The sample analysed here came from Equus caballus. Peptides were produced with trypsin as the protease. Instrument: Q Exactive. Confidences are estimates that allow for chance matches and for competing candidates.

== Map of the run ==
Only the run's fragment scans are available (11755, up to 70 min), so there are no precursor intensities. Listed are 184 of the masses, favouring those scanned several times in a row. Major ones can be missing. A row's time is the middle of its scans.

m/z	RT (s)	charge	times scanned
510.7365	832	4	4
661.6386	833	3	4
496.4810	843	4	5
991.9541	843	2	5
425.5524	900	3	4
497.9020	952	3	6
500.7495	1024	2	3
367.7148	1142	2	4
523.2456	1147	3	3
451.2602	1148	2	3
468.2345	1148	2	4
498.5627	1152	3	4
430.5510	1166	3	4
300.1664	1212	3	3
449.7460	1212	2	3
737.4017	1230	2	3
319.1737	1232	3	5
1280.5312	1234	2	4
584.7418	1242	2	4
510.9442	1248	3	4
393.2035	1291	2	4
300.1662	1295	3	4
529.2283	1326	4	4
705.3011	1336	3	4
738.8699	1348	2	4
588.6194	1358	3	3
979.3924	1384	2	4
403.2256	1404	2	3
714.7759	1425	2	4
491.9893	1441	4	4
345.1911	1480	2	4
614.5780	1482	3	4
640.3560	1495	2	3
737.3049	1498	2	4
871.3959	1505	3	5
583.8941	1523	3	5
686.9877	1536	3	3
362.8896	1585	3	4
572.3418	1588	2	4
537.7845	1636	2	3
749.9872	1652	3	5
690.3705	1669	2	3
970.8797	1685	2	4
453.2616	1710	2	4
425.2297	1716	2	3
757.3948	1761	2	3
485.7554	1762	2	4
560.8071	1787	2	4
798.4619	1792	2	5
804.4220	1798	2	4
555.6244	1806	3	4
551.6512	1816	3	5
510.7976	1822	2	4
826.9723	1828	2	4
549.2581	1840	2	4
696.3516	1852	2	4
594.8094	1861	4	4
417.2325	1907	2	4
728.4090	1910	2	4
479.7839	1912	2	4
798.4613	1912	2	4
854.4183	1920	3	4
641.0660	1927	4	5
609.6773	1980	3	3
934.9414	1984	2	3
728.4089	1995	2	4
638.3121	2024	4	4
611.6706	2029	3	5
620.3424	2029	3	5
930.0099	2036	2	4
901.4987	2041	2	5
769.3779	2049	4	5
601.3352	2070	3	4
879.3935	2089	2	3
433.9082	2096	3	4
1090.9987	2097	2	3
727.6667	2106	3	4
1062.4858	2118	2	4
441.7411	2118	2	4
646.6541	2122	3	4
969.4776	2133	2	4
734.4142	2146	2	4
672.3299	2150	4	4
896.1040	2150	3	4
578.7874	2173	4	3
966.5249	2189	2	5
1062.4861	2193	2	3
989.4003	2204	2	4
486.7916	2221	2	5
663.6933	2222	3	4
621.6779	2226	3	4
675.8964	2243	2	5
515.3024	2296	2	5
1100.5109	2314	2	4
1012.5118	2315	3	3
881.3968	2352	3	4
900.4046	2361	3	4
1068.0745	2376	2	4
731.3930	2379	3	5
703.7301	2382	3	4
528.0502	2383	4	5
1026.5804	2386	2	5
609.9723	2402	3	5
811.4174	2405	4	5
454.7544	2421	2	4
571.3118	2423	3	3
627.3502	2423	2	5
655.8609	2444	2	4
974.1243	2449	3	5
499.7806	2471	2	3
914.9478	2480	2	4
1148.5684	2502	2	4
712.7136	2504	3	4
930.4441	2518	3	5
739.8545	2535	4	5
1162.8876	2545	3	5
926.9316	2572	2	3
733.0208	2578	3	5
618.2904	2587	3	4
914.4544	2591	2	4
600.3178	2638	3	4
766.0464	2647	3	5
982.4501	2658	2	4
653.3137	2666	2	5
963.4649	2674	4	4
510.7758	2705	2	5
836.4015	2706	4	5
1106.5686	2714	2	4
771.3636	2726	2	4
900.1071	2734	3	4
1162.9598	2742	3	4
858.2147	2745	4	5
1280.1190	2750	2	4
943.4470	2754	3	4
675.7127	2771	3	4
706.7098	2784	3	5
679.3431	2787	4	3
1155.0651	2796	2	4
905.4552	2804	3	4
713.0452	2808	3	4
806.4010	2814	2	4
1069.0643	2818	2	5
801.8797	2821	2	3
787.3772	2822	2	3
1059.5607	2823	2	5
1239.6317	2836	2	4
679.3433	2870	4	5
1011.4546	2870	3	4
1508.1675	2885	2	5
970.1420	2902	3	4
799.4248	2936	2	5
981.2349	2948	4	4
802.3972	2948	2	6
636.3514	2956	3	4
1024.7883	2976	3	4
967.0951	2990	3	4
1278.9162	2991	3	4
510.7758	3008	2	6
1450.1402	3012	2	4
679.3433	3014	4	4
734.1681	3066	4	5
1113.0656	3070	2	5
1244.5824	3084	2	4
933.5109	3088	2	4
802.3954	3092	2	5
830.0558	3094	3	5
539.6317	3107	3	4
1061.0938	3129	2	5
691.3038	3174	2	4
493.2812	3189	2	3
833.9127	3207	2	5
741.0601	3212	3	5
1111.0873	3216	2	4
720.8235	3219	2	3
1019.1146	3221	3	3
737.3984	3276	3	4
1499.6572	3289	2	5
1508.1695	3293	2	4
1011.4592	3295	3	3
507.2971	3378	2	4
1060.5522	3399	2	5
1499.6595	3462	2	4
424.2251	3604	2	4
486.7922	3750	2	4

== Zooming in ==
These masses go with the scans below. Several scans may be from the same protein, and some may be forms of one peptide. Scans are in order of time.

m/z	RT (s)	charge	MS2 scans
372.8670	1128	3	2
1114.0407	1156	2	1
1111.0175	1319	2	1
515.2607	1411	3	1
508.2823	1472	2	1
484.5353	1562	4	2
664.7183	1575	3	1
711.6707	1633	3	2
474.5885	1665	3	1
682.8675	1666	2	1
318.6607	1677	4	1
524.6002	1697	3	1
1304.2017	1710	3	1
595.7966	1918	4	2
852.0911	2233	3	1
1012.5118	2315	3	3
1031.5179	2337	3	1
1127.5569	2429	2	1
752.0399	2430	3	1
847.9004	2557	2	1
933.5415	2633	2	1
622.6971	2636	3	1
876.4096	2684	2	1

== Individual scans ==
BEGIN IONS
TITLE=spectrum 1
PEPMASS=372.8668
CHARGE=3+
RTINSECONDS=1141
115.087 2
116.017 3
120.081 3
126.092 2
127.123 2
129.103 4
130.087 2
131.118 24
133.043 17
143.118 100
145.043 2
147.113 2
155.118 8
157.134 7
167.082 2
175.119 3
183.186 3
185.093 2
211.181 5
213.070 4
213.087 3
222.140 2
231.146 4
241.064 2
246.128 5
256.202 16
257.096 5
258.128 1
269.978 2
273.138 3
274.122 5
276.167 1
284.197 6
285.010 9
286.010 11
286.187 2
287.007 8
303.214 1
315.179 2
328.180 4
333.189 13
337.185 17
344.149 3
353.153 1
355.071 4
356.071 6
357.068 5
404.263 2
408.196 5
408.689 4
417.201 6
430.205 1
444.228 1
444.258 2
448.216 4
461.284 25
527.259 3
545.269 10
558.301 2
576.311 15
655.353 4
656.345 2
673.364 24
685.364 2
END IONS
Peak annotations:
y1 +K 147.113
y2 +R 303.214
y3 +T 404.263
y4 +G 461.284
y4++ 231.146
y5 +D 576.311
y6 +P 673.364
y6++ 337.185
y7++ +C[+57.0215] 417.201
b2 +[+57.0215]-LL 284.197
b3 +C[+57.0215] 444.228
y1-H2O 129.103
y1-NH3 130.087
y2-NH3 286.187
y4-NH3 444.258
y4-H2O++ 222.140
y5-H2O 558.301
y6-H2O 655.353
y6-H2O++ 328.180
y7-H2O++ 408.196
y7-NH3++ 408.689
a1 143.118
a2 256.202
internal PD-CO 185.093
internal PD 213.087
internal LC[+57.0215]-CO 246.128
internal LC[+57.0215] 274.122
internal GTR 315.179
internal DGTR 430.205
internal PDGTR 527.259
Imm-C(cam) 133.043
Likeliest peptide: [+57.0215]-LLC[+57.0215]PDGTRK
P(correct): 70%
Runners-up: nothing close
Protein: Serotransferrin (TF, P27425), if the peptide is right

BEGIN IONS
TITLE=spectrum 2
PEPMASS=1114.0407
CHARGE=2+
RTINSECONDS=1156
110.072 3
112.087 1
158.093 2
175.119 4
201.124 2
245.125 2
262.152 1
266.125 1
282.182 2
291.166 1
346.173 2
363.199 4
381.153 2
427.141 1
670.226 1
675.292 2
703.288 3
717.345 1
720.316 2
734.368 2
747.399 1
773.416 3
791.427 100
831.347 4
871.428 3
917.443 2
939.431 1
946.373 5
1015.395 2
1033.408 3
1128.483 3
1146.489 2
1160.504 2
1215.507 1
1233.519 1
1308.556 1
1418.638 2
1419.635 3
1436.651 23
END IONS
Peak annotations:
y1 +R 175.119
y2 +S 262.152
y6 747.399
b5 717.345
y1-NH3 158.093
y2-NH3 245.125
b9-H2O 1160.504
Imm-R-NH3 112.087
Likeliest peptide: NWRPYC[+57.0215]GMLSKSDIKESR
P(correct): 35%
Runners-up: nothing close

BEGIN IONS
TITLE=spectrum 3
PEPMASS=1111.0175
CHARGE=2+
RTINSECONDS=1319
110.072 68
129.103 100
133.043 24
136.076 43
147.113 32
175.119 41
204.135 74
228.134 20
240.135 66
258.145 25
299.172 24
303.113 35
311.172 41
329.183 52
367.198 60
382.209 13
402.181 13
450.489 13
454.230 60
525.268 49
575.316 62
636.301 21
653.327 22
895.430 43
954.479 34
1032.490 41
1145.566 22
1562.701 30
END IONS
Peak annotations:
y1 +K 147.113
y2 +G 204.135
y3 +Y 367.198
y4 +S 454.230
y5 +A 525.268
y6 +Q 653.327
y8 +NQ 895.430
y9 +H 1032.490
y10 +L 1145.566
y13 +C[+57.0215]QE 1562.701
b2 +EK 258.145
b3 +A 329.183
y1-H2O 129.103
y6-NH3 636.301
b2-H2O 240.135
b3-H2O 311.172
b4-H2O 382.209
internal AAC[+57.0215] 303.113
internal AAC[+57.0215]V 402.181
Imm-H 110.072
Imm-C(cam) 133.043
Imm-Y 136.076
Likeliest peptide: EKAAC[+57.0215]VC[+57.0215]QELHNQQASYGK
P(correct): 99%
Runners-up: nothing close
Protein: Serotransferrin (TF, P27425)

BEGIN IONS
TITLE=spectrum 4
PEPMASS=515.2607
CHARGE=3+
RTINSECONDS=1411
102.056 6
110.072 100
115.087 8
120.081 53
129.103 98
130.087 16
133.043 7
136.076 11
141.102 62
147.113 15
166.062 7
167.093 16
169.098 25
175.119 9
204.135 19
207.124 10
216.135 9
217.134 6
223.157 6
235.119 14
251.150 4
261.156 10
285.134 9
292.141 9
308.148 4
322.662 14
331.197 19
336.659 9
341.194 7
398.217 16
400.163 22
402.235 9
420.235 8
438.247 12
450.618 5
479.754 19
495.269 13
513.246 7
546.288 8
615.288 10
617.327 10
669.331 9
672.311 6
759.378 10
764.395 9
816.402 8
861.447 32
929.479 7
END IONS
Peak annotations:
y1 +K 147.113
y2 +G 204.135
y3 +H[+57.0215] 398.217
y4 +P 495.269
y6 +SS 669.331
y7 +F 816.402
y8 +L 929.479
b2 +SK 216.135
b5 +DFH 615.288
b5++ 308.148
y1-H2O 129.103
y1-NH3 130.087
internal DFH 400.163
internal DFHL 513.246
Imm-H 110.072
Imm-F 120.081
Likeliest peptide: SKDFHLFSSPH[+57.0215]GK
P(correct): 65%
Runners-up: nothing close
Protein: Serotransferrin (TF, P27425), if the peptide is right

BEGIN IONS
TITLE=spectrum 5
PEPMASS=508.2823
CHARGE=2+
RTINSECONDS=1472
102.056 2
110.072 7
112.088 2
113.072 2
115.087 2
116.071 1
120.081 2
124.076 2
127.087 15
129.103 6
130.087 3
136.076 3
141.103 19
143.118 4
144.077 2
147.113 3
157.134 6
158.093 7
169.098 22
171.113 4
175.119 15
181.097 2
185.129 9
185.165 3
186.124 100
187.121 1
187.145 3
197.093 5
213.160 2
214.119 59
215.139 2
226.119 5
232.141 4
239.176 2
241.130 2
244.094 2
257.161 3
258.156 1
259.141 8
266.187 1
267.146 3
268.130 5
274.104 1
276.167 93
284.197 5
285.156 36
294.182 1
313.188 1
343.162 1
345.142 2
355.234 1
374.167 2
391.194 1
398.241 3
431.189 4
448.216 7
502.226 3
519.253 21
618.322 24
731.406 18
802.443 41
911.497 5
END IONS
Peak annotations:
y1 +R 175.119
y2 +T 276.167
y3 +D 391.194
y4 +G 448.216
y5 +A 519.253
y6 +V 618.322
y7 +L 731.406
y8 +A 802.443
b2 +NV 214.119
b3 +A 285.156
b4 +L 398.241
y1-NH3 158.093
y2-H2O 258.156
y2-NH3 259.141
y3-NH3 374.167
y4-NH3 431.189
y5-NH3 502.226
b2-NH3 197.093
b3-H2O 267.146
b3-NH3 268.130
a2 186.124
a3 257.161
internal VA-CO 143.118
internal AL-CO 157.134
internal VA 171.113
internal AL 185.129
internal LV-CO 185.165
internal LV 213.160
internal AGD 244.094
internal GDT 274.104
internal VAL 284.197
internal VAGD 343.162
internal AGDT 345.142
internal ALVA 355.234
Imm-R-NH3 112.088
Likeliest peptide: NVALVAGDTR
P(correct): 99%
Runners-up: nothing close
Protein: Extracellular matrix protein 1 (ECM1, F6QYS3)

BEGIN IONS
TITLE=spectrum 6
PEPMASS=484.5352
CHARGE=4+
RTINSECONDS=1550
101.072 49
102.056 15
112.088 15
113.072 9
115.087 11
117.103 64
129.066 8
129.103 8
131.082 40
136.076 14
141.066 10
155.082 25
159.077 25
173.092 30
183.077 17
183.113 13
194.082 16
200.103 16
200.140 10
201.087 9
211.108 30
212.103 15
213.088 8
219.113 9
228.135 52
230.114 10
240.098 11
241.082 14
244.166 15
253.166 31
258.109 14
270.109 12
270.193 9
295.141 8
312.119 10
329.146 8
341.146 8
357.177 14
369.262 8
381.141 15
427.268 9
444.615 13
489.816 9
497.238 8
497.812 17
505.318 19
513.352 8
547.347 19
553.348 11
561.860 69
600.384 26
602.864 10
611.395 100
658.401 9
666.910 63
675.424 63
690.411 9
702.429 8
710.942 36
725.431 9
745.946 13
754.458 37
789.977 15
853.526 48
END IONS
Peak annotations:
y2 +PK 244.166
y4 +LR 513.352
y5 +S 600.384
y8 +PGV 853.526
y8++ 427.268
y9++ +R 505.318
y10++ +L 561.860
y11++ +V 611.395
y12++ +Q 675.424
y13++ +A 710.942
y14++ +S 754.458
y15++ +A 789.977
b2 +VQ 228.135
b3 +E 357.177
y1-H2O 129.103
y10-NH3++ 553.348
y12-NH3++ 666.910
y13-NH3++ 702.429
y14-NH3++ 745.946
b2-NH3 211.108
b5-H2O 497.238
a2 200.140
internal AS-CO 131.082
internal AS-H2O 141.066
internal PG 155.082
internal AS 159.077
internal EA-CO 173.092
internal EA-H2O 183.077
internal AQ 200.103
internal EA 201.087
internal ASA-H2O 212.103
internal ASA 230.114
internal QE-H2O 240.098
internal QE 258.109
internal LR 270.193
internal QEA 329.146
internal VLR 369.262
Imm-Q 101.072
Imm-E 102.056
Imm-R-NH3 112.088
Likeliest peptide: VQEASAQVLRPGVSLRPK
P(correct): 99%
Runners-up: nothing close
Protein: Alpha-1-B glycoprotein (A1BG, F6VJR6)

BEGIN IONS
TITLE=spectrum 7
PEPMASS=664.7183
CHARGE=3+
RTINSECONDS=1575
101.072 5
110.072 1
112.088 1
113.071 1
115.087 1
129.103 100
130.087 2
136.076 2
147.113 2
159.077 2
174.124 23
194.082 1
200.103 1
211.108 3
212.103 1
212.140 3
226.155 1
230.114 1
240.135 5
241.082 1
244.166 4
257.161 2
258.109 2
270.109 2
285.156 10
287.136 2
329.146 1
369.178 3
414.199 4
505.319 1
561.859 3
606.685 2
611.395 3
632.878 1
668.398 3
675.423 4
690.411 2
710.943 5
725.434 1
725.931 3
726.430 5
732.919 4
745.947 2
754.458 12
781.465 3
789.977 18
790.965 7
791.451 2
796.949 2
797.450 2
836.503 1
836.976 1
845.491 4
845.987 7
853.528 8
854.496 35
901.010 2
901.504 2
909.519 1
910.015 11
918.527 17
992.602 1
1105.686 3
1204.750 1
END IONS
Relative to scan 6, this peptide measures about 57.02 Da heavier. The peaks in common include scan 6's y8, y9++, y10++, y11++, y12++, y13++, y14++ and y15++. Shifted by that mass: that scan's b2 to 285.156, b3 to 414.199.
Peak annotations:
y1 +K 147.113
y2 +P 244.166
y8 853.528
y9++ +R 505.319
y10++ +L 561.859
y11++ +V 611.395
y12++ +Q 675.423
y13++ +A 710.943
y14++ +S 754.458
y15++ +A 789.977
y16++ +E 854.496
y17++ +Q 918.527
b2 +[+57.0215]-VQ 285.156
b3 +E 414.199
b15++ 796.949
y1-NH3 130.087
y2-H2O 226.155
y8-NH3 836.503
y9-NH3 992.602
y10-NH3 1105.686
y11-NH3 1204.750
y14-NH3++ 745.947
y15-NH3++ 781.465
y16-H2O++ 845.491
y16-NH3++ 845.987
y17-H2O++ 909.519
y17-NH3++ 910.015
a1 129.103
a2 257.161
internal AS 159.077
internal AQ 200.103
internal ASA-H2O 212.103
internal ASA 230.114
internal QE 258.109
internal SAQ 287.136
internal QEA 329.146
Imm-Q 101.072
Imm-R-NH3 112.088
b15++ 13C 797.450
Likeliest peptide: [+57.0215]-VQEASAQVLRPGVSLRPK
P(correct): 85%
Runners-up: nothing close
Protein: Alpha-1-B glycoprotein (A1BG, F6VJR6)

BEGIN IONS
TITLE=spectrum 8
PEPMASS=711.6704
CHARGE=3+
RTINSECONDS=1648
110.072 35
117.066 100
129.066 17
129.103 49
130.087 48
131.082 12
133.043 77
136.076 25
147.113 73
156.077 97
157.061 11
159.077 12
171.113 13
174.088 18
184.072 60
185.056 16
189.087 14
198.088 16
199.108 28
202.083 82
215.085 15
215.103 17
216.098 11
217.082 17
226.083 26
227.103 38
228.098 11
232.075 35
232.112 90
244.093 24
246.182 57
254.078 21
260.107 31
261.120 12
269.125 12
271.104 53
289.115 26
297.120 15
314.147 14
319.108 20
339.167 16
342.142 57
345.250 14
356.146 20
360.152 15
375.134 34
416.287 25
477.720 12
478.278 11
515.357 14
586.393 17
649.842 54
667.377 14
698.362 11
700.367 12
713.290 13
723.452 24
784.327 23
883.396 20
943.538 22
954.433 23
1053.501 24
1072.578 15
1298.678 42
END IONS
Peak annotations:
y1 +K 147.113
y2 +V 246.182
y3 +V 345.250
y4 +A 416.287
y5 +V 515.357
y6 +A 586.393
y7 +H 723.452
y9 +GY 943.538
y10 +E 1072.578
y12 +PE 1298.678
y12++ 649.842
y13++ +T 700.367
b2 +[+57.0215]-SG 202.083
b3 +S 289.115
b4 +A 360.152
y1-H2O 129.103
y1-NH3 130.087
b2-H2O 184.072
b3-H2O 271.104
b4-H2O 342.142
a1 117.066
a2 174.088
a3 261.120
internal SA-CO 131.082
internal SA 159.077
internal AV 171.113
internal DT-CO 189.087
internal GSA-H2O 198.088
internal TP 199.108
internal VD 215.103
internal GSA 216.098
internal DT 217.082
internal PE 227.103
internal AC[+57.0215] 232.075
internal C[+57.0215]V-CO 232.112
internal C[+57.0215]V 260.107
internal SAC[+57.0215] 319.108
internal PEE 356.146
internal C[+57.0215]VD 375.134
internal PEEGYH 713.290
Imm-H 110.072
Imm-C(cam) 133.043
Imm-Y 136.076
Likeliest peptide: [+57.0215]-SGSAC[+57.0215]VDTPEEGYHAVAVVK
P(correct): 75%
Runners-up: nothing close
Protein: Serotransferrin (TF, P27425), if the peptide is right

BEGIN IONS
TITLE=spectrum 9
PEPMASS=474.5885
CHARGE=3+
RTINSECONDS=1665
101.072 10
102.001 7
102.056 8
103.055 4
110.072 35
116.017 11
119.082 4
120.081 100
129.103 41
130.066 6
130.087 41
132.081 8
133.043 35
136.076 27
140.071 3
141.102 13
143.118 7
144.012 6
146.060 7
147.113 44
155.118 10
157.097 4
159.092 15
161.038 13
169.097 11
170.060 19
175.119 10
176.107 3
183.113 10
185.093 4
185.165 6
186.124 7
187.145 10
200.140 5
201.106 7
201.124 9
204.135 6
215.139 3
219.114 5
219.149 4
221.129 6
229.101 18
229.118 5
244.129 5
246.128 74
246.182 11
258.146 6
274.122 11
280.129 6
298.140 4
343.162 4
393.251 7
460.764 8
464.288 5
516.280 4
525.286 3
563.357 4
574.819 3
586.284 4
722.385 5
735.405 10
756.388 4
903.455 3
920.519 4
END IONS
Peak annotations:
y1 +K 147.113
y2 +V 246.182
y3 +F 393.251
y4 +A 464.288
y5 +V 563.357
y7 +GD 735.405
y8 +K[+57.0215] 920.519
y8++ 460.764
y9++ +E 525.286
y10++ +V 574.819
b2 +C[+57.0215]L 274.122
y1-H2O 129.103
y1-NH3 130.087
y9-H2O++ 516.280
a1 133.043
a2 246.128
internal VE-CO 201.124
internal AF 219.114
internal VE 229.118
internal GDVA 343.162
Imm-E 102.056
Imm-F 120.081
Likeliest peptide: C[+57.0215]LVEK[+57.0215]GDVAFVK
P(correct): 60%
Runners-up: C[+57.0215]LVEKGD[+57.0215]VAFVK (prob. 15%)
Protein: Serotransferrin (TF, P27425), if the peptide is right

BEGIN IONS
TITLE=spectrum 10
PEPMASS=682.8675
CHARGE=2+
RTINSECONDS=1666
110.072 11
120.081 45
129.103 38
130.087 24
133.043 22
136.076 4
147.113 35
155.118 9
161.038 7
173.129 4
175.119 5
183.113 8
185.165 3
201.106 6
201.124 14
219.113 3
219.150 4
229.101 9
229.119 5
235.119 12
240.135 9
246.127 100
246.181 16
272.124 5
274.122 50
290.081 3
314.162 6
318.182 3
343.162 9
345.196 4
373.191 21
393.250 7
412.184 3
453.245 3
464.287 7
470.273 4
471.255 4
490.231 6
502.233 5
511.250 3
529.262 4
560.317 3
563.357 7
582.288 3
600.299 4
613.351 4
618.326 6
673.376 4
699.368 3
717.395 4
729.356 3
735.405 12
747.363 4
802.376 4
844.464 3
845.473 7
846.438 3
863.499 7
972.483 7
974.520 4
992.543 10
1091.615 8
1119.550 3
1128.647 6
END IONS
Peak annotations:
y1 +K 147.113
y2 +V 246.181
y3 +F 393.250
y4 +A 464.287
y5 +V 563.357
y7 +GD 735.405
y8 +K 863.499
y9 +E 992.543
y10 +V 1091.615
b2 +C[+57.0215]L 274.122
b3 +V 373.191
b4 +E 502.233
b7 +KGD 802.376
b9 +VA 972.483
b10 +F 1119.550
y1-H2O 129.103
y1-NH3 130.087
y7-H2O 717.395
a1 133.043
a2 246.127
a3 345.196
internal VE-CO 201.124
internal AF 219.113
internal VE 229.119
internal GDV 272.124
internal VAF 318.182
internal GDVA 343.162
Imm-F 120.081
Likeliest peptide: C[+57.0215]LVEKGDVAFVK
P(correct): 99%
Runners-up: nothing close
Protein: Serotransferrin (TF, P27425)

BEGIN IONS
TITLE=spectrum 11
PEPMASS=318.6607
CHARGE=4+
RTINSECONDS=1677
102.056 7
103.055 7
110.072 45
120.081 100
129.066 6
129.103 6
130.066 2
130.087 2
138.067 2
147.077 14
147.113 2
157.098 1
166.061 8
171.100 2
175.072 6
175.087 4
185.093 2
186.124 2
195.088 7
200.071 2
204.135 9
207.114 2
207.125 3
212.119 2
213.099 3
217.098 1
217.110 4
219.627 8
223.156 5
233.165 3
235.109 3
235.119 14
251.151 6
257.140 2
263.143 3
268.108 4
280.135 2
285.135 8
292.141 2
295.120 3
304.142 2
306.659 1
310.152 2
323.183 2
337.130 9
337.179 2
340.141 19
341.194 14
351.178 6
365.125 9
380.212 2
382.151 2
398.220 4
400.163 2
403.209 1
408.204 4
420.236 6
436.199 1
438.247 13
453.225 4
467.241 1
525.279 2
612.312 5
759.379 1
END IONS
Peak annotations:
y1 +K 147.113
y2 +G 204.135
y3 +H 341.194
y3++ 171.100
y4 +P 438.247
y4++ 219.627
y5 +S 525.279
y5++ 263.143
y6 +S 612.312
y6++ 306.659
y7 +F 759.379
y9+++ +HL 337.179
b3 +DFH 400.163
y1-H2O 129.103
y1-NH3 130.087
y2-H2O 186.124
y3-H2O 323.183
y4-H2O 420.236
b3-H2O 382.151
a2 235.109
internal SS-CO 147.077
internal SP-CO 157.098
internal SS 175.072
internal SP 185.093
internal HG 195.088
internal PH-CO 207.125
internal HL-CO 223.156
internal PH 235.119
internal HL 251.151
internal FH-CO 257.140
internal FH 285.135
internal PHG 292.141
internal FHL 398.220
Imm-H 110.072
Imm-F 120.081
Likeliest peptide: DFHLFSSPHGK
P(correct): 99%
Runners-up: nothing close
Protein: Serotransferrin (TF, P27425)

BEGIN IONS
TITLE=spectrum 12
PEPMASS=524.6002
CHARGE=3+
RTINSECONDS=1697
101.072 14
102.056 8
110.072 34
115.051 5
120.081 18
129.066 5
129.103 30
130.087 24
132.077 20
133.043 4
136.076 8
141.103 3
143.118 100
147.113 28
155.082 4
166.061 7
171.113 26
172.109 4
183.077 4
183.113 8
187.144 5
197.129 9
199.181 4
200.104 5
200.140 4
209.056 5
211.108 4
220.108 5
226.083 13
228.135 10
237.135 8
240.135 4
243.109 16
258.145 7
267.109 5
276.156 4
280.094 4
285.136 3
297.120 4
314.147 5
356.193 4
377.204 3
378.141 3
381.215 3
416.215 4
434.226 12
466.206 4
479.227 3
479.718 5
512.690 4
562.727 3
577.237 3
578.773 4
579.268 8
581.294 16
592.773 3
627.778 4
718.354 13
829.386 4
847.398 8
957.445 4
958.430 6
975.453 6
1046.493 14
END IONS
Peak annotations:
y1 +K 147.113
y2 +E 276.156
y3 +T 377.204
y4 +G 434.226
y5 +F 581.294
y6 +H 718.354
y7 +E 847.398
y8 +Q 975.453
y9 +A 1046.493
b2 +GL 171.113
y1-H2O 129.103
y1-NH3 130.087
y2-H2O 258.145
y4-H2O 416.215
y7-H2O 829.386
y8-H2O 957.445
y8-NH3 958.430
y8-H2O++ 479.227
y8-NH3++ 479.718
y10-H2O++ 578.773
y10-NH3++ 579.268
b4-NH3 381.215
a2 143.118
internal QA-CO 172.109
internal QA 200.104
internal LN-CO 200.140
internal LN 228.135
internal NQ 243.109
internal EH 267.109
internal HF 285.136
internal NQA 314.147
internal LNQ 356.193
internal AQEH 466.206
Imm-Q 101.072
Imm-E 102.056
Imm-H 110.072
Imm-F 120.081
Likeliest peptide: GLLNQAQEHFGTEK
P(correct): 99%
Runners-up: nothing close
Protein: Serotransferrin (TF, P27425)

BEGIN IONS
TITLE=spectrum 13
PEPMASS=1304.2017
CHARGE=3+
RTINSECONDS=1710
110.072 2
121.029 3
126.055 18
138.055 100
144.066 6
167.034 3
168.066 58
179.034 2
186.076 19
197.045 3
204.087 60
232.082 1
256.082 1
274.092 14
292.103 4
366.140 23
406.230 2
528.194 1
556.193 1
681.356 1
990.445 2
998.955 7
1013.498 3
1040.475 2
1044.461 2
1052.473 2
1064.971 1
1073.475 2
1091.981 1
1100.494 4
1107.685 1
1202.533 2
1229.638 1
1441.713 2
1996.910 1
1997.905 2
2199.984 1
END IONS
Peak annotations:
y4 406.230
y6 +FQ 681.356
y10 1229.638
y12 +PD 1441.713
b5 556.193
HexNAc fragment oxonium 138.055
HexNAc fragment oxonium 144.066
HexNAc-2H2O oxonium 168.066
HexNAc-H2O oxonium 186.076
HexNAc oxonium 204.087
NeuAc-H2O oxonium 274.092
NeuAc oxonium 292.103
HexHexNAc oxonium 366.140
Hex2HexNAc oxonium 528.194
Y0++ 998.955
Y1++ 1100.494
Y0 1996.910
Y1 2199.984
Imm-H 110.072
Y0 13C 1997.905
Likeliest peptide: N[+1913.6770]GSHC[+57.0215]PDKFC[+57.0215]LFQSATK
P(correct): 90%
Runners-up: nothing close
Protein: Serotransferrin (TF, P27425)

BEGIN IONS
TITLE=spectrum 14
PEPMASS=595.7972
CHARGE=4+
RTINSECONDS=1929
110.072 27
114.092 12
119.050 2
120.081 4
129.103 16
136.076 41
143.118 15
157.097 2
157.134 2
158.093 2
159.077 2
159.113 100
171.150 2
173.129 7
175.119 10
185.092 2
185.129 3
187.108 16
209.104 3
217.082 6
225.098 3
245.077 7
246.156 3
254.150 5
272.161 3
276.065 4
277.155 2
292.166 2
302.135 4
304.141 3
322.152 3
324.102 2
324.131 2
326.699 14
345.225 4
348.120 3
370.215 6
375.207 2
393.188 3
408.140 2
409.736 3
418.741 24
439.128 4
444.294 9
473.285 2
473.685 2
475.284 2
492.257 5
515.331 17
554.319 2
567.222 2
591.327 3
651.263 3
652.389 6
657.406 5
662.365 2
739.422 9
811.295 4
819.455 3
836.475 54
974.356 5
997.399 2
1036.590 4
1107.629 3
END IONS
Peak annotations:
y1 +R 175.119
y2 +A 246.156
y3 +V 345.225
y4 +V 444.294
y5 +A 515.331
y6 +H 652.389
y6++ 326.699
y7 +S 739.422
y7++ 370.215
y8 +P 836.475
y8++ 418.741
y9++ +I 475.284
y10 +S 1036.590
y11 +A 1107.629
y11++ 554.319
b2 +SV 187.108
b3 +D 302.135
b8 997.399
y1-NH3 158.093
y8-NH3 819.455
y8-H2O++ 409.736
a2 159.113
internal PS-CO 157.097
internal LA-CO 157.134
internal AS 159.077
internal PS 185.092
internal LA 185.129
internal HA 209.104
internal DE-CO 217.082
internal SH 225.098
internal DE 245.077
internal LAS-H2O 254.150
internal LAS 272.161
internal DC[+57.0215] 276.065
internal YL 277.155
internal YK 292.166
internal PSH-H2O 304.141
internal PSH 322.152
internal C[+57.0215]Y 324.102
internal PSHA 393.188
internal DEY 408.140
internal DC[+57.0215]Y 439.128
internal PSHAV 492.257
internal YKDC[+57.0215] 567.222
internal PSHAVV 591.327
Imm-H 110.072
Imm-Y 136.076
Likeliest peptide: SVDEYKDC[+57.0215]YLASIPSHAVVAR
P(correct): 99%
Runners-up: nothing close
Protein: Serotransferrin (TF, P27425)

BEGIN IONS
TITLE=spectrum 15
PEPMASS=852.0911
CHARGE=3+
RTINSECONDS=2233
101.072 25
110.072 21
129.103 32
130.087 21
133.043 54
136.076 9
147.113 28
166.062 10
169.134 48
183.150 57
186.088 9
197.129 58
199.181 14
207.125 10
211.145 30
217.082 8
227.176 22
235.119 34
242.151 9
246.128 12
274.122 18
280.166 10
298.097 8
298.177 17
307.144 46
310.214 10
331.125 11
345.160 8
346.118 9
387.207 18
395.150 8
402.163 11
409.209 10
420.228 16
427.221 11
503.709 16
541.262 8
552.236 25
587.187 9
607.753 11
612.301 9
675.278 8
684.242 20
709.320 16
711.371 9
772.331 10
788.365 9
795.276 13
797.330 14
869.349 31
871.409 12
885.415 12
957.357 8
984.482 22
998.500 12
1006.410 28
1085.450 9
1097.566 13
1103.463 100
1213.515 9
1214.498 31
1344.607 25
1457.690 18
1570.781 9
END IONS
Peak annotations:
y1 +K 147.113
y2 +C[+57.0215] 307.144
y3 +L 420.228
y6 +SSD 709.320
y7 +C[+57.0215] 869.349
y8 +H 1006.410
y8++ 503.709
y9 +P 1103.463
y9++ 552.236
y11 +IQ 1344.607
y12 +L 1457.690
y13 +L 1570.781
b2 +VP 197.129
b3 +L 310.214
b7 711.371
b9 +C[+57.0215]L 984.482
b10 +L 1097.566
y1-H2O 129.103
y1-NH3 130.087
y9-H2O 1085.450
y10-H2O 1213.515
y10-NH3 1214.498
y10-NH3++ 607.753
a2 169.134
internal PL-CO 183.150
internal NA 186.088
internal LL-CO 199.181
internal PH-CO 207.125
internal PL 211.145
internal SE 217.082
internal LL 227.176
internal PH 235.119
internal IQ 242.151
internal C[+57.0215]L-CO 246.128
internal C[+57.0215]L 274.122
internal PLS-H2O 280.166
internal HC[+57.0215] 298.097
internal PLS 298.177
internal SEN 331.125
internal AC[+57.0215]L 345.160
internal NAC[+57.0215] 346.118
internal C[+57.0215]LL 387.207
internal PHC[+57.0215] 395.150
internal SENA 402.163
internal PLSE 427.221
internal PLSEN 541.262
internal PLSENA 612.301
internal PHC[+57.0215]SSD 684.242
Imm-Q 101.072
Imm-H 110.072
Imm-C(cam) 133.043
Likeliest peptide: VPLSENAC[+57.0215]LLLIQPHC[+57.0215]SSDLC[+57.0215]K
P(correct): 99%
Runners-up: nothing close
Protein: Angiotensinogen (AGT, F6W4R2)

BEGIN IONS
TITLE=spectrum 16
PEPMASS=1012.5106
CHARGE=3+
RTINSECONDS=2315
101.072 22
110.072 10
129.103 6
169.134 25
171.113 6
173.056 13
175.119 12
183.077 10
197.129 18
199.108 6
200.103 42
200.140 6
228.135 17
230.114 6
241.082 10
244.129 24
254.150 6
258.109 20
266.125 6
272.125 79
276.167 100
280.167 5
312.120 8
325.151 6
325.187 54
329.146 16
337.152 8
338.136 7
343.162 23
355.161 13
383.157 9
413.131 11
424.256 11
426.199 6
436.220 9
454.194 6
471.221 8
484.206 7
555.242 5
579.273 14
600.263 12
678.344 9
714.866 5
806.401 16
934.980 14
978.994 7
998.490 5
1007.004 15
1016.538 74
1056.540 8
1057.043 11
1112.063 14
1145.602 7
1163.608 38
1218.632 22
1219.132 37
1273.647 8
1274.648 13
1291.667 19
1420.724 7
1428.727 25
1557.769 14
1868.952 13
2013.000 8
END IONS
Peak annotations:
y1 +R 175.119
y2 +T 276.167
y5 +TSD 579.273
y6 +V 678.344
y8 +GA 806.401
y10 +PL 1016.538
y11 +F 1163.608
y12 +Q 1291.667
y13 +H 1428.727
y13++ 714.866
y14 +E 1557.769
y17 +PTI 1868.952
y17++ 934.980
y19 +GS 2013.000
y19++ 1007.004
y20++ +V 1056.540
y23++ +PVQ 1218.632
b2 +DG 173.056
b3 +V 272.125
b4 +A 343.162
b5 +Q 471.221
b6 +E 600.263
y11-H2O 1145.602
y12-H2O 1273.647
y12-NH3 1274.648
y19-NH3++ 998.490
y21-NH3++ 1112.063
b4-H2O 325.151
b5-NH3 454.194
a3 244.129
internal PV-CO 169.134
internal VA 171.113
internal PV 197.129
internal PT 199.108
internal AQ 200.103
internal VQ-CO 200.140
internal VQ 228.135
internal QE-CO 230.114
internal QE 258.109
internal HQ 266.125
internal PVQ 325.187
internal AQE 329.146
internal QEP-H2O 337.152
internal QEP 355.161
internal PVQV 424.256
internal AQEP 426.199
Imm-Q 101.072
Imm-H 110.072
y20++ 13C 1057.043
y23++ 13C 1219.132
Likeliest peptide: DGVAQEPVQVGSPTIEHQFPLGAVTSDTR
P(correct): 99%
Runners-up: nothing close
Protein: Alpha-1-B glycoprotein (A1BG, F6VJR6)

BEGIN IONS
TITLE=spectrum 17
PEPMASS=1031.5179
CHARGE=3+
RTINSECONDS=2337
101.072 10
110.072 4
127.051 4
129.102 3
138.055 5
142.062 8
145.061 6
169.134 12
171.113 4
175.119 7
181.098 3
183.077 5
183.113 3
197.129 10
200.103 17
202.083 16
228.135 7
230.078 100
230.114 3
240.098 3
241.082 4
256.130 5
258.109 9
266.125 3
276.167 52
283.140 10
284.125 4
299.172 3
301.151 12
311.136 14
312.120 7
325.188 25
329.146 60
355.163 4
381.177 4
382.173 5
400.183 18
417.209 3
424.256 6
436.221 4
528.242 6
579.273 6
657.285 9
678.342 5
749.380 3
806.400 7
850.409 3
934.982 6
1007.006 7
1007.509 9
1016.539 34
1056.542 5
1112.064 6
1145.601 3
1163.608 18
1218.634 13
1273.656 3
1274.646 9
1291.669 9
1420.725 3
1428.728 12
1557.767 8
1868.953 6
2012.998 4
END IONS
Compared with scan 16, this peptide measures about 57.02 Da heavier. Recurring here: that scan's y13, y14, y17, y17++, y19, y19++, y20++ and y23++. Moved by the same mass: scan 16's b2 to 230.078, b3 to 329.146, b4 to 400.183, b5 to 528.242, b6 to 657.285.
Peak annotations:
y1 +R 175.119
y2 +T 276.167
y5 +TSD 579.273
y6 +V 678.342
y7 +A 749.380
y8 +G 806.400
y10 +PL 1016.539
y11 +F 1163.608
y12 +Q 1291.669
y13 +H 1428.728
y14 +E 1557.767
y17 +PTI 1868.953
y17++ 934.982
y19 +GS 2012.998
y19++ 1007.006
y20++ +V 1056.542
y23++ +PVQ 1218.634
b2 +[+57.0215]-DG 230.078
b3 +V 329.146
b4 +A 400.183
b5 +Q 528.242
b6 +E 657.285
y11-H2O 1145.601
y12-H2O 1273.656
y12-NH3 1274.646
y21-NH3++ 1112.064
b3-H2O 311.136
b4-H2O 382.173
a1 145.061
a2 202.083
a3 301.151
internal PV-CO 169.134
internal VA 171.113
internal PV 197.129
internal AQ 200.103
internal VQ 228.135
internal QE-CO 230.114
internal QE-H2O 240.098
internal QE 258.109
internal HQ 266.125
internal VAQ 299.172
internal PVQ 325.188
internal QEP 355.163
internal PVQV 424.256
Imm-Q 101.072
Imm-H 110.072
y19++ 13C 1007.509
Likeliest peptide: [+57.0215]-DGVAQEPVQVGSPTIEHQFPLGAVTSDTR
P(correct): 65%
Runners-up: D[+57.0215]GVAQEPVQVGSPTIEHQFPLGAVTSDTR (prob. 5%)
Protein: Alpha-1-B glycoprotein (A1BG, F6VJR6), if the peptide is right

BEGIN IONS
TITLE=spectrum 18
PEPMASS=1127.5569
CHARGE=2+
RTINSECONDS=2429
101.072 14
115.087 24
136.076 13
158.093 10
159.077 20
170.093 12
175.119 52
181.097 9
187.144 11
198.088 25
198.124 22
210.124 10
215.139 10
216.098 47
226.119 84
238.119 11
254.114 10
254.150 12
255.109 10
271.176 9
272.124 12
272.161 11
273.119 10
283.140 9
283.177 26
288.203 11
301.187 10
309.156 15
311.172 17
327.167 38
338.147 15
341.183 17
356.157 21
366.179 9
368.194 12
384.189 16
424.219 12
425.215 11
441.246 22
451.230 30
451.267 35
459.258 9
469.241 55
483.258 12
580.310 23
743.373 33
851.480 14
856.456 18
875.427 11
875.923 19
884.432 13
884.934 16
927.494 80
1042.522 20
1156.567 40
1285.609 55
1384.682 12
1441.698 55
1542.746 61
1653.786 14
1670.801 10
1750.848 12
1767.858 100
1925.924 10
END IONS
Peak annotations:
y1 +R 175.119
y2 +L 288.203
y3 +Y 451.267
y4 +E 580.310
y5 +Y 743.373
y6 +L 856.456
y7 +A 927.494
y8 +D 1042.522
y9 +N 1156.567
y10 +E 1285.609
y11 +V 1384.682
y12 +G 1441.698
y13 +T 1542.746
y14 +Q 1670.801
y15 +P 1767.858
y15++ 884.432
y17 +GT 1925.924
b3 +GGT 216.098
y1-NH3 158.093
y2-NH3 271.176
y14-NH3 1653.786
y15-H2O++ 875.427
y15-NH3++ 875.923
b3-H2O 198.088
b4-H2O 311.172
b5-H2O 368.194
b6-H2O 469.241
internal GT 159.077
internal TL-CO 187.144
internal PQ-CO 198.124
internal TL 215.139
internal PQ 226.119
internal GTL-H2O 254.150
internal GTL 272.161
internal TPQ-H2O 309.156
internal TPQ 327.167
internal GTPQ 384.189
internal PQTGV 483.258
Imm-Q 101.072
Imm-Y 136.076
y15++ 13C 884.934
Likeliest peptide: GGTLGTPQTGVENDALYEYLR
P(correct): 99%
Runners-up: nothing close
Protein: C-type lectin domain family 3 member B (CLEC3B, A0A3Q2GT53)

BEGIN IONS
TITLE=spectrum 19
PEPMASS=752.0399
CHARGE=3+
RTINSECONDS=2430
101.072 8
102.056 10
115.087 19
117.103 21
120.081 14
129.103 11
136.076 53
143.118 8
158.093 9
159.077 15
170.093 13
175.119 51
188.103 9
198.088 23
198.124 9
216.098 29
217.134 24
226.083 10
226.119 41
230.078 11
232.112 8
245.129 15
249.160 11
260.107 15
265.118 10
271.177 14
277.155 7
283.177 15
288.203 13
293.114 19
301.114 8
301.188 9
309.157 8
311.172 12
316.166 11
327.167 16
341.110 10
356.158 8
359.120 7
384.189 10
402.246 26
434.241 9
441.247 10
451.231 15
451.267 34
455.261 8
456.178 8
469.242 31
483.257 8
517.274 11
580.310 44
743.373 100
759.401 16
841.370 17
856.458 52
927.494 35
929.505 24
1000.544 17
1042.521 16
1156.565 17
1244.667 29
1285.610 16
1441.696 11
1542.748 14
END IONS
Same neutral mass as scan 18, at another charge and at about the same time. Shared peaks include scan 18's y5, y6, y7, y8, y9, y10, y12 and y13.
Peak annotations:
y1 +R 175.119
y2 +L 288.203
y3 +Y 451.267
y4 +E 580.310
y5 +Y 743.373
y6 +L 856.458
y7 +A 927.494
y8 +D 1042.521
y9 +N 1156.565
y10 +E 1285.610
y12 +GV 1441.696
y13 +T 1542.748
b3 +GGT 216.098
y1-NH3 158.093
y2-NH3 271.177
y3-NH3 434.241
b3-H2O 198.088
b4-H2O 311.172
b6-H2O 469.242
a3 188.103
internal GT 159.077
internal PQ-CO 198.124
internal PQ 226.119
internal ND 230.078
internal LY-CO 249.160
internal YE-CO 265.118
internal LY 277.155
internal YE 293.114
internal NDA 301.114
internal TPQ-H2O 309.157
internal TPQ 327.167
internal END-H2O 341.110
internal END 359.120
internal GTPQ 384.189
internal YEY 456.178
internal PQTGV 483.257
Imm-Q 101.072
Imm-E 102.056
Imm-Y 136.076
Likeliest peptide: GGTLGTPQTGVENDALYEYLR
P(correct): 99%
Runners-up: nothing close
Protein: C-type lectin domain family 3 member B (CLEC3B, A0A3Q2GT53)

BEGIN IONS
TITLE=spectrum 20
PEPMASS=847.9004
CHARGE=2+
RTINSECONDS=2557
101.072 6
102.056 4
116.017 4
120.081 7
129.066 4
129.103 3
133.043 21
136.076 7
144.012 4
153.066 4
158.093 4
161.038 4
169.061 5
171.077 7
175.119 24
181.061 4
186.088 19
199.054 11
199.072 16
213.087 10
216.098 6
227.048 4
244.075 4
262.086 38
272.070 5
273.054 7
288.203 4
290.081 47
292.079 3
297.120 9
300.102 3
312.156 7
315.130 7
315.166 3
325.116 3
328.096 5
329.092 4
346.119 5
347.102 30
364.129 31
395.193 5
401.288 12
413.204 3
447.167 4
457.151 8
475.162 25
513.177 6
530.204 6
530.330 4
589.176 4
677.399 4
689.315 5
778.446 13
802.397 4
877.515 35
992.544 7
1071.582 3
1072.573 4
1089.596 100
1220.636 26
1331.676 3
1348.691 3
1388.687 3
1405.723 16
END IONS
Peak annotations:
y1 +R 175.119
y2 +L 288.203
y3 +L 401.288
y4 +E 530.330
y5 +F 677.399
y6 +T 778.446
y7 +V 877.515
y8 +D 992.544
y9 +P 1089.596
y10 +M 1220.636
y11 +Q 1348.691
y12 +G 1405.723
b2 +C[+57.0215]E 290.081
b3 +G 347.102
b4 +Q 475.162
y1-NH3 158.093
y9-H2O 1071.582
y9-NH3 1072.573
y11-NH3 1331.676
y12-NH3 1388.687
b2-H2O 272.070
b3-H2O 329.092
b4-H2O 457.151
b5-NH3 589.176
a1 133.043
a2 262.086
a4 447.167
internal GQ 186.088
internal PD 213.087
internal EGQ-H2O 297.120
internal PDV 312.156
internal EGQ 315.130
internal PDVT 413.204
internal PDVTFE 689.315
Imm-Q 101.072
Imm-E 102.056
Imm-F 120.081
Likeliest peptide: C[+57.0215]EGQMPDVTFELLR
P(correct): 99%
Runners-up: nothing close
Protein: Alpha-1-B glycoprotein (A1BG, F6VJR6)

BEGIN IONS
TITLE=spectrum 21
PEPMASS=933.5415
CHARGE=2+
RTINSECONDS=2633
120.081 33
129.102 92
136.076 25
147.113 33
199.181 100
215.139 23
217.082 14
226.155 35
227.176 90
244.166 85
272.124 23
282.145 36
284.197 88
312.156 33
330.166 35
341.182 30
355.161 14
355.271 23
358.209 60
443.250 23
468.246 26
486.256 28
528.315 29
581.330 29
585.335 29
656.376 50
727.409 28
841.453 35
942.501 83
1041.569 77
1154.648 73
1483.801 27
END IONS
Peak annotations:
y1 +K 147.113
y2 +P 244.166
y3 +N 358.209
y5 +GL 528.315
y6 +G 585.335
y7 +A 656.376
y8 +A 727.409
y9 +N 841.453
y10 +T 942.501
y11 +V 1041.569
y12 +L 1154.648
y15 +DTL 1483.801
b2 +LL 227.176
b3 +G 284.197
y1-H2O 129.102
y2-H2O 226.155
y3-NH3 341.182
b6-H2O 581.330
a2 199.181
internal TL 215.139
internal DT 217.082
internal GVD 272.124
internal DTL-H2O 312.156
internal DTL 330.166
internal DTLL 443.250
Likeliest peptide: LLGVDTLLVTNAAGGLNPK
P(correct): 99%
Runners-up: nothing close
Protein: Purine nucleoside phosphorylase (LOC100072592, F7AZD1)

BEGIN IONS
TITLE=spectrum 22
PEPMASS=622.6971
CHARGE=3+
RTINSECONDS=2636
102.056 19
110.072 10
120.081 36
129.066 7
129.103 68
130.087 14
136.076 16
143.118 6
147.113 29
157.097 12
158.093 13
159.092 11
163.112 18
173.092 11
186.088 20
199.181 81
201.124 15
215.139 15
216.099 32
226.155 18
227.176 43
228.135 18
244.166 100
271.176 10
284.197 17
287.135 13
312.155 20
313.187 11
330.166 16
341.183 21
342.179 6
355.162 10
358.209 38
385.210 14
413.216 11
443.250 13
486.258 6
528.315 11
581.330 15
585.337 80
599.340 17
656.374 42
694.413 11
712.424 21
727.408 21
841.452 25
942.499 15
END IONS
The same neutral mass as scan 21, in a different charge state and at about the same time. The peaks in common include scan 21's y2, y3, y5, y6, y7, y8, y9 and y10.
Peak annotations:
y1 +K 147.113
y2 +P 244.166
y3 +N 358.209
y5 +GL 528.315
y6 +G 585.337
y7 +A 656.374
y8 +A 727.408
y9 +N 841.452
y10 +T 942.499
b2 +LL 227.176
b3 +G 284.197
b6 +VDT 599.340
b7 +L 712.424
y1-H2O 129.103
y1-NH3 130.087
y2-H2O 226.155
y3-NH3 341.183
b6-H2O 581.330
b7-H2O 694.413
a2 199.181
internal AG 129.066
internal GV 157.097
internal NA-CO 158.093
internal NA 186.088
internal VT 201.124
internal TL 215.139
internal TN 216.099
internal LN 228.135
internal TNA 287.135
internal DTL-H2O 312.155
internal DTL 330.166
internal GGLN 342.179
internal LGVD 385.210
internal DTLL 443.250
Likeliest peptide: LLGVDTLLVTNAAGGLNPK
P(correct): 99%
Runners-up: nothing close
Protein: Purine nucleoside phosphorylase (LOC100072592, F7AZD1)

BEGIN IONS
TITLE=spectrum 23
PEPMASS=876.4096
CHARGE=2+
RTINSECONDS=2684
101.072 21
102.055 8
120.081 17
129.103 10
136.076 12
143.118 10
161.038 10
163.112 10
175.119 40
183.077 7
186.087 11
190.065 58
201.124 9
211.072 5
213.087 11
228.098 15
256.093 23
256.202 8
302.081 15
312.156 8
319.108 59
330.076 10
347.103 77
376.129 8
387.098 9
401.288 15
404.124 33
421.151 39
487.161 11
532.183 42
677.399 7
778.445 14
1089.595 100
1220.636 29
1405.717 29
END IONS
Compared with scan 20, the neutral mass is about 57.02 Da heavier. Recurring here: scan 20's y1, y3, y5, y6, y9, y10 and y12. Shifted by that mass: that scan's b2 to 347.103, b3 to 404.124, b4 to 532.183.
Peak annotations:
y1 +R 175.119
y3 +LL 401.288
y5 +FE 677.399
y6 +T 778.445
y9 +PDV 1089.595
y10 +M 1220.636
y12 +GQ 1405.717
b2 +C[+57.0215]E[+57.0215] 347.103
b3 +G 404.124
b4 +Q 532.183
a2 319.108
a3 376.129
internal GQ 186.087
internal VT 201.124
internal PD 213.087
internal PDV 312.156
Imm-Q 101.072
Imm-E 102.055
Imm-F 120.081
Likeliest peptide: C[+57.0215]E[+57.0215]GQMPDVTFELLR
P(correct): 55%
Runners-up: [+57.0215]-C[+57.0215]EGQMPDVTFELLR (prob. 35%)
Protein: Alpha-1-B glycoprotein (A1BG, F6VJR6)

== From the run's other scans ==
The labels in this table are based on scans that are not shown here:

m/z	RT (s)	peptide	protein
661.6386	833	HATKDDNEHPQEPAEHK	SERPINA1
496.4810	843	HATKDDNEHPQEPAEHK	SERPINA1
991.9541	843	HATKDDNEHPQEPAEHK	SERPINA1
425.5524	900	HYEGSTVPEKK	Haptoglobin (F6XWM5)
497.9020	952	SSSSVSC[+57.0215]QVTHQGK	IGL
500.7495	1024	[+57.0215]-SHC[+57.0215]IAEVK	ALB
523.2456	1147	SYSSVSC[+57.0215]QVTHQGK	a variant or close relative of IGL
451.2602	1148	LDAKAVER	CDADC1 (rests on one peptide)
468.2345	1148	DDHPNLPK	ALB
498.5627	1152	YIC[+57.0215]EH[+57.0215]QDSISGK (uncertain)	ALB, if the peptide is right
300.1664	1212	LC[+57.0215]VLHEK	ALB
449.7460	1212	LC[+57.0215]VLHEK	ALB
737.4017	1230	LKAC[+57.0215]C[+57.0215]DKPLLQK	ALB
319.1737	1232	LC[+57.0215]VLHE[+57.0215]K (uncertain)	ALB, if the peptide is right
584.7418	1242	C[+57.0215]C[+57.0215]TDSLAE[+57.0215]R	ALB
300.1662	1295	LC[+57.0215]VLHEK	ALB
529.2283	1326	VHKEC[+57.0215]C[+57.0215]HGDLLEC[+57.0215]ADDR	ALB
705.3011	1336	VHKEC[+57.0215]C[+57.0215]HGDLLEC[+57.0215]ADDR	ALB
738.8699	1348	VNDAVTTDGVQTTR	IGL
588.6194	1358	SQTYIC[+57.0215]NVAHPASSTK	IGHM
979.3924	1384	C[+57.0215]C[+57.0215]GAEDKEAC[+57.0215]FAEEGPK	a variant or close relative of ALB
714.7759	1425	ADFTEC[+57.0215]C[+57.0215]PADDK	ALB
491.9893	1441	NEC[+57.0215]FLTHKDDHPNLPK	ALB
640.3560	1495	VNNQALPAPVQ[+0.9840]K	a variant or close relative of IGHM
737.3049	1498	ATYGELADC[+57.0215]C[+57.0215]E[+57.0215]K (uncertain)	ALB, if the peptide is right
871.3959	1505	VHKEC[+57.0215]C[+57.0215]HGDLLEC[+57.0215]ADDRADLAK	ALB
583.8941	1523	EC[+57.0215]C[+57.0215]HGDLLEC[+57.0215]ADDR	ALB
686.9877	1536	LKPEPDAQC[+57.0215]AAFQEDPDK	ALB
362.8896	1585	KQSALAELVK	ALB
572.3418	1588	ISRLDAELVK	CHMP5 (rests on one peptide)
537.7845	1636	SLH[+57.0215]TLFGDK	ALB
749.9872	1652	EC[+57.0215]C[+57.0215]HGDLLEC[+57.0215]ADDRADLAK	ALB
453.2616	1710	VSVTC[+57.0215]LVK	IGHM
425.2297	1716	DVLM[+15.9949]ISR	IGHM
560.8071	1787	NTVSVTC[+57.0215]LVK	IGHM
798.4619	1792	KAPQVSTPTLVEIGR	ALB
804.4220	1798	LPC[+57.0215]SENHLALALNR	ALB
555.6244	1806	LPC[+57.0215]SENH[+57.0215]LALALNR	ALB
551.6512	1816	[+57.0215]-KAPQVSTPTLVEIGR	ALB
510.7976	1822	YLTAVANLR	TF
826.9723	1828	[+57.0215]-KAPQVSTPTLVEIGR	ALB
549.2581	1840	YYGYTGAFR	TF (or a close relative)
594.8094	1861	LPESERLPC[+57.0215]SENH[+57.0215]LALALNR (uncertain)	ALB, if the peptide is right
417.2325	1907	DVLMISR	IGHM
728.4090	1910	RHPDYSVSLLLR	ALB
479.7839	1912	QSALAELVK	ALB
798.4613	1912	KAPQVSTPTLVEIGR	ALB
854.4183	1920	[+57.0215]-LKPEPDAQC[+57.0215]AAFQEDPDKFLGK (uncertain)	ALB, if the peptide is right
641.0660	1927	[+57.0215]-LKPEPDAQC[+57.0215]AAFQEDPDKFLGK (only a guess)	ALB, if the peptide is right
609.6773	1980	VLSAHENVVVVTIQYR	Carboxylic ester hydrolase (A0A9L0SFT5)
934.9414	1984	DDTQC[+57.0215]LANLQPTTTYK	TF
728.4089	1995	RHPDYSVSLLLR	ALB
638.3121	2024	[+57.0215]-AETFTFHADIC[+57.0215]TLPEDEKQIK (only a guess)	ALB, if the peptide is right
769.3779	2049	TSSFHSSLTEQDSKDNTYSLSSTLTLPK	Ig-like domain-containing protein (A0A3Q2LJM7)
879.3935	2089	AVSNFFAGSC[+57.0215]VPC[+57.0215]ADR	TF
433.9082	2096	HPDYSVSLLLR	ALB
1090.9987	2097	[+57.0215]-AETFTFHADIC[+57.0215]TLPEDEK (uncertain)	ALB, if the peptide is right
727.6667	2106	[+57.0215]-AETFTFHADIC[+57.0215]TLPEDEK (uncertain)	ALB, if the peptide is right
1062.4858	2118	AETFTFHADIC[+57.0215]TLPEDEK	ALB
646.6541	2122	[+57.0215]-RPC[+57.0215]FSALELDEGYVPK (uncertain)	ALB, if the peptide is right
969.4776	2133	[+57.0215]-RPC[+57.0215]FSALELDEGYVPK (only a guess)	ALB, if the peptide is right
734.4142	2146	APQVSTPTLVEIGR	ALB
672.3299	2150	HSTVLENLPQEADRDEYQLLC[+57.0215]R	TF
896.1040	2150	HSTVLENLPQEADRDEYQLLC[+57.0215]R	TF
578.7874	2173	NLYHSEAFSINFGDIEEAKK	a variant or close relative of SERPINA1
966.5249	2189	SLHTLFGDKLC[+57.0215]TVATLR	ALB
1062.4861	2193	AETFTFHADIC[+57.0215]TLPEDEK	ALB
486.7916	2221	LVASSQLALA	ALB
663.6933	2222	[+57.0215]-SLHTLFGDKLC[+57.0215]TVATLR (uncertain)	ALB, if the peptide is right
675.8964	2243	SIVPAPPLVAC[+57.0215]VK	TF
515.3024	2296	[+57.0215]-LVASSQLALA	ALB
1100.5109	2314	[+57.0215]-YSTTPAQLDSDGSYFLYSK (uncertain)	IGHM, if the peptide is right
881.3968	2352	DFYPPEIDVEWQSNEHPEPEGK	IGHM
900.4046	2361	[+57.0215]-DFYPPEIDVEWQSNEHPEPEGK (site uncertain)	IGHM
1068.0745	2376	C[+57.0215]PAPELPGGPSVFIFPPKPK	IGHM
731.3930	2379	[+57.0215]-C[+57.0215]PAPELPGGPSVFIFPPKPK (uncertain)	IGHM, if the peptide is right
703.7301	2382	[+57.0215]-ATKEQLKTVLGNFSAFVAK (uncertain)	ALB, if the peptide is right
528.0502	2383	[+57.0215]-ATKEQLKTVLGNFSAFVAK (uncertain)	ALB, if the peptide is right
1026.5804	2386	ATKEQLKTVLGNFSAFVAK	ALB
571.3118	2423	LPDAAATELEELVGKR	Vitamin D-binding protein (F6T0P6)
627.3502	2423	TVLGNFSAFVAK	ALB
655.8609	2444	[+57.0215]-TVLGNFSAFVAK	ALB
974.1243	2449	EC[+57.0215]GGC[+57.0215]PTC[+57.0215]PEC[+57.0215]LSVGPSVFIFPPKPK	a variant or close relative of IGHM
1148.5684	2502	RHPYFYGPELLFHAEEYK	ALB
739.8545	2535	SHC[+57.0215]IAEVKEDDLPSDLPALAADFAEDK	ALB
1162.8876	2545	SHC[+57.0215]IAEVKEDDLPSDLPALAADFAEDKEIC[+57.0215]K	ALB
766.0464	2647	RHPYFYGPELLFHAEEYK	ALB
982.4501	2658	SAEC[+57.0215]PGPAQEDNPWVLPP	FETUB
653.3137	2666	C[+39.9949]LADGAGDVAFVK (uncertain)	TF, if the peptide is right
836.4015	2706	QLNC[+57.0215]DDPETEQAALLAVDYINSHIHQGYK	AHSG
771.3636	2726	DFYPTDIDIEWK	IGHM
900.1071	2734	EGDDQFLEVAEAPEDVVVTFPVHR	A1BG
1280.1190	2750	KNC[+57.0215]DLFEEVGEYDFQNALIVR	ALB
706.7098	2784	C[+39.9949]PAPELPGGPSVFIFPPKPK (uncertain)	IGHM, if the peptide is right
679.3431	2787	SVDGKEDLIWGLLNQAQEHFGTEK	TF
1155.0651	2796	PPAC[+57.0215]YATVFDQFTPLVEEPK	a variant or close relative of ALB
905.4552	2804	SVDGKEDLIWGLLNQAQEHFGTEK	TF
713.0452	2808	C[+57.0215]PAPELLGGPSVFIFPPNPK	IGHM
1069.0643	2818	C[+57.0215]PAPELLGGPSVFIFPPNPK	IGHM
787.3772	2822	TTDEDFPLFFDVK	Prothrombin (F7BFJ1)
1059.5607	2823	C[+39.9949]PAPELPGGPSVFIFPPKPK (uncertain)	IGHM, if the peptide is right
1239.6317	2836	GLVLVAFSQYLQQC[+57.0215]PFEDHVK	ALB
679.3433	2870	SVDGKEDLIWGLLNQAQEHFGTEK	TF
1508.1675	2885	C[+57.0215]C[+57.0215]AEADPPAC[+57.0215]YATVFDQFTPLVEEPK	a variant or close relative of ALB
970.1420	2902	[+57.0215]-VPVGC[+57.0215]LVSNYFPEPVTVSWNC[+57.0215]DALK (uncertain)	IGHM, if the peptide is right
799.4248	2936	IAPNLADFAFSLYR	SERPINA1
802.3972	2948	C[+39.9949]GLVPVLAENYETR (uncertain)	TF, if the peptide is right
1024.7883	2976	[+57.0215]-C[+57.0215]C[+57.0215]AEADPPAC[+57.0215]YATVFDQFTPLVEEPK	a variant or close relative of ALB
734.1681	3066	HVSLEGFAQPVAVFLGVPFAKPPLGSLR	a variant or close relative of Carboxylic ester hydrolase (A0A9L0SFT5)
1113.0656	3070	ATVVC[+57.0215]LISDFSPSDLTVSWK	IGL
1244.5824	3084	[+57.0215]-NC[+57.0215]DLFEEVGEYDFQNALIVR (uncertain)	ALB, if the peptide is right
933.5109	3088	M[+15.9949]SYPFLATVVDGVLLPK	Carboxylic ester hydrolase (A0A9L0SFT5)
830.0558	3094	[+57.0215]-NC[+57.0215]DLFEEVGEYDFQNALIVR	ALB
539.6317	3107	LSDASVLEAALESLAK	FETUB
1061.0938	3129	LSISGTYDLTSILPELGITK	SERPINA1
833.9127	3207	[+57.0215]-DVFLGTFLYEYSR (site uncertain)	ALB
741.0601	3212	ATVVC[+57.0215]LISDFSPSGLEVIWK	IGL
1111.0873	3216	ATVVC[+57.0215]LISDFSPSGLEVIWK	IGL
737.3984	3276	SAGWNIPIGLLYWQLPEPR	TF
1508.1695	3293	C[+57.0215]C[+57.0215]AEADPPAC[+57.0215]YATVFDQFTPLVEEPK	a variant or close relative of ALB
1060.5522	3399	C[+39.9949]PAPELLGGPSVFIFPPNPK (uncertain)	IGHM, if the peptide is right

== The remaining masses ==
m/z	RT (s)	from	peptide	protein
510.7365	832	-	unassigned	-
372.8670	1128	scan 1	[+57.0215]-LLC[+57.0215]PDGTRK (uncertain)	TF, if the peptide is right
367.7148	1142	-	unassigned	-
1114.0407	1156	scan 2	NWRPYC[+57.0215]GMLSKSDIKESR (only a guess)	-
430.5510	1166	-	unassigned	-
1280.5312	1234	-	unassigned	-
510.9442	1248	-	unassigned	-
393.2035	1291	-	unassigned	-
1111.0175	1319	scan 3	EKAAC[+57.0215]VC[+57.0215]QELHNQQASYGK	TF
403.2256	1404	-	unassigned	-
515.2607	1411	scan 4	SKDFHLFSSPH[+57.0215]GK (uncertain)	TF, if the peptide is right
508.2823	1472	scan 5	NVALVAGDTR	ECM1
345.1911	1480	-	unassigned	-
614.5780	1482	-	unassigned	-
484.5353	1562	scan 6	VQEASAQVLRPGVSLRPK	A1BG
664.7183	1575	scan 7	[+57.0215]-VQEASAQVLRPGVSLRPK	A1BG
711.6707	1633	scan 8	[+57.0215]-SGSAC[+57.0215]VDTPEEGYHAVAVVK (uncertain)	TF, if the peptide is right
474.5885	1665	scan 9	C[+57.0215]LVEK[+57.0215]GDVAFVK (uncertain)	TF, if the peptide is right
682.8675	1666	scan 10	C[+57.0215]LVEKGDVAFVK	TF
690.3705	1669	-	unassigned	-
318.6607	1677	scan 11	DFHLFSSPHGK	TF
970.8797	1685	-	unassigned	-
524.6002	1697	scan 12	GLLNQAQEHFGTEK	TF
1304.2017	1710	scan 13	N[+1913.6770]GSHC[+57.0215]PDKFC[+57.0215]LFQSATK	TF
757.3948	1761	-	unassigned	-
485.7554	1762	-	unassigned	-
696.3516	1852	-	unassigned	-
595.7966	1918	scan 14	SVDEYKDC[+57.0215]YLASIPSHAVVAR	TF
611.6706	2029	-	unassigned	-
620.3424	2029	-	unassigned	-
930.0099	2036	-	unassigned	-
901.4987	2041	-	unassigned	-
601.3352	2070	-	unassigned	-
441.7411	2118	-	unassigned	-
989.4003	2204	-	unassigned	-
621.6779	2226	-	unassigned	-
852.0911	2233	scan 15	VPLSENAC[+57.0215]LLLIQPHC[+57.0215]SSDLC[+57.0215]K	AGT
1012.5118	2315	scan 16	DGVAQEPVQVGSPTIEHQFPLGAVTSDTR	A1BG
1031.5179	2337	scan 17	[+57.0215]-DGVAQEPVQVGSPTIEHQFPLGAVTSDTR (uncertain)	A1BG, if the peptide is right
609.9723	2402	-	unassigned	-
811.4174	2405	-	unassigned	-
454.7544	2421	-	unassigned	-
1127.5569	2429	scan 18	GGTLGTPQTGVENDALYEYLR	CLEC3B
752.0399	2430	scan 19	GGTLGTPQTGVENDALYEYLR	CLEC3B
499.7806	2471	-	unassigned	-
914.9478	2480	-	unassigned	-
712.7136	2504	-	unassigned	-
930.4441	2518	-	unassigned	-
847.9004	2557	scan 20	C[+57.0215]EGQMPDVTFELLR	A1BG
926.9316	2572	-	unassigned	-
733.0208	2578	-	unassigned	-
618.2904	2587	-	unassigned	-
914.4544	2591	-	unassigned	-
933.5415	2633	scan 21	LLGVDTLLVTNAAGGLNPK	Purine nucleoside phosphorylase (F7AZD1)
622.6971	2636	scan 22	LLGVDTLLVTNAAGGLNPK	Purine nucleoside phosphorylase (F7AZD1)
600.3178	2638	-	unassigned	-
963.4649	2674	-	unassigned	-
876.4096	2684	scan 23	C[+57.0215]E[+57.0215]GQMPDVTFELLR (site uncertain)	A1BG
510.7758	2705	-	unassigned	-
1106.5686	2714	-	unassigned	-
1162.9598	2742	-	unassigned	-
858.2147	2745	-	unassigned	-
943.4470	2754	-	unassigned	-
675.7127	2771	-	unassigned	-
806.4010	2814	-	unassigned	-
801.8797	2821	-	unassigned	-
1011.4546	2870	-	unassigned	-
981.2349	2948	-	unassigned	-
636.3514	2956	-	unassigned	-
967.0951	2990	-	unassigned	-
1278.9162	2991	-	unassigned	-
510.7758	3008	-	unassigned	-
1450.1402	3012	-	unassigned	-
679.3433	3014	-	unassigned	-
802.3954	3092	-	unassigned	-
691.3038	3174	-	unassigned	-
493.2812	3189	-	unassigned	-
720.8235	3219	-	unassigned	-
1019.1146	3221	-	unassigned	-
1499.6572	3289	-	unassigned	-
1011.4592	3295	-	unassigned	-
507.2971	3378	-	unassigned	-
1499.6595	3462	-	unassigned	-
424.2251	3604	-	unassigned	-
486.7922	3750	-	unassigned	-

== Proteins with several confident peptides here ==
- Scans 3, 10, 11, 12, 13 and 14: 6 peptides of Serotransferrin (TF, P27425). These scans cover residues 255-275, 286-299, 302-312, 550-561 and 619-654 of its 706 residues. Scans 1, 4, 8 and 9 may belong here too.
- Scans 6, 7, 16, 20 and 23: 3 peptides of Alpha-1-B glycoprotein (A1BG, F6VJR6). These scans cover residues 63-91, 217-234 and 433-446 of its 506 residues. Scan 17 may belong here too.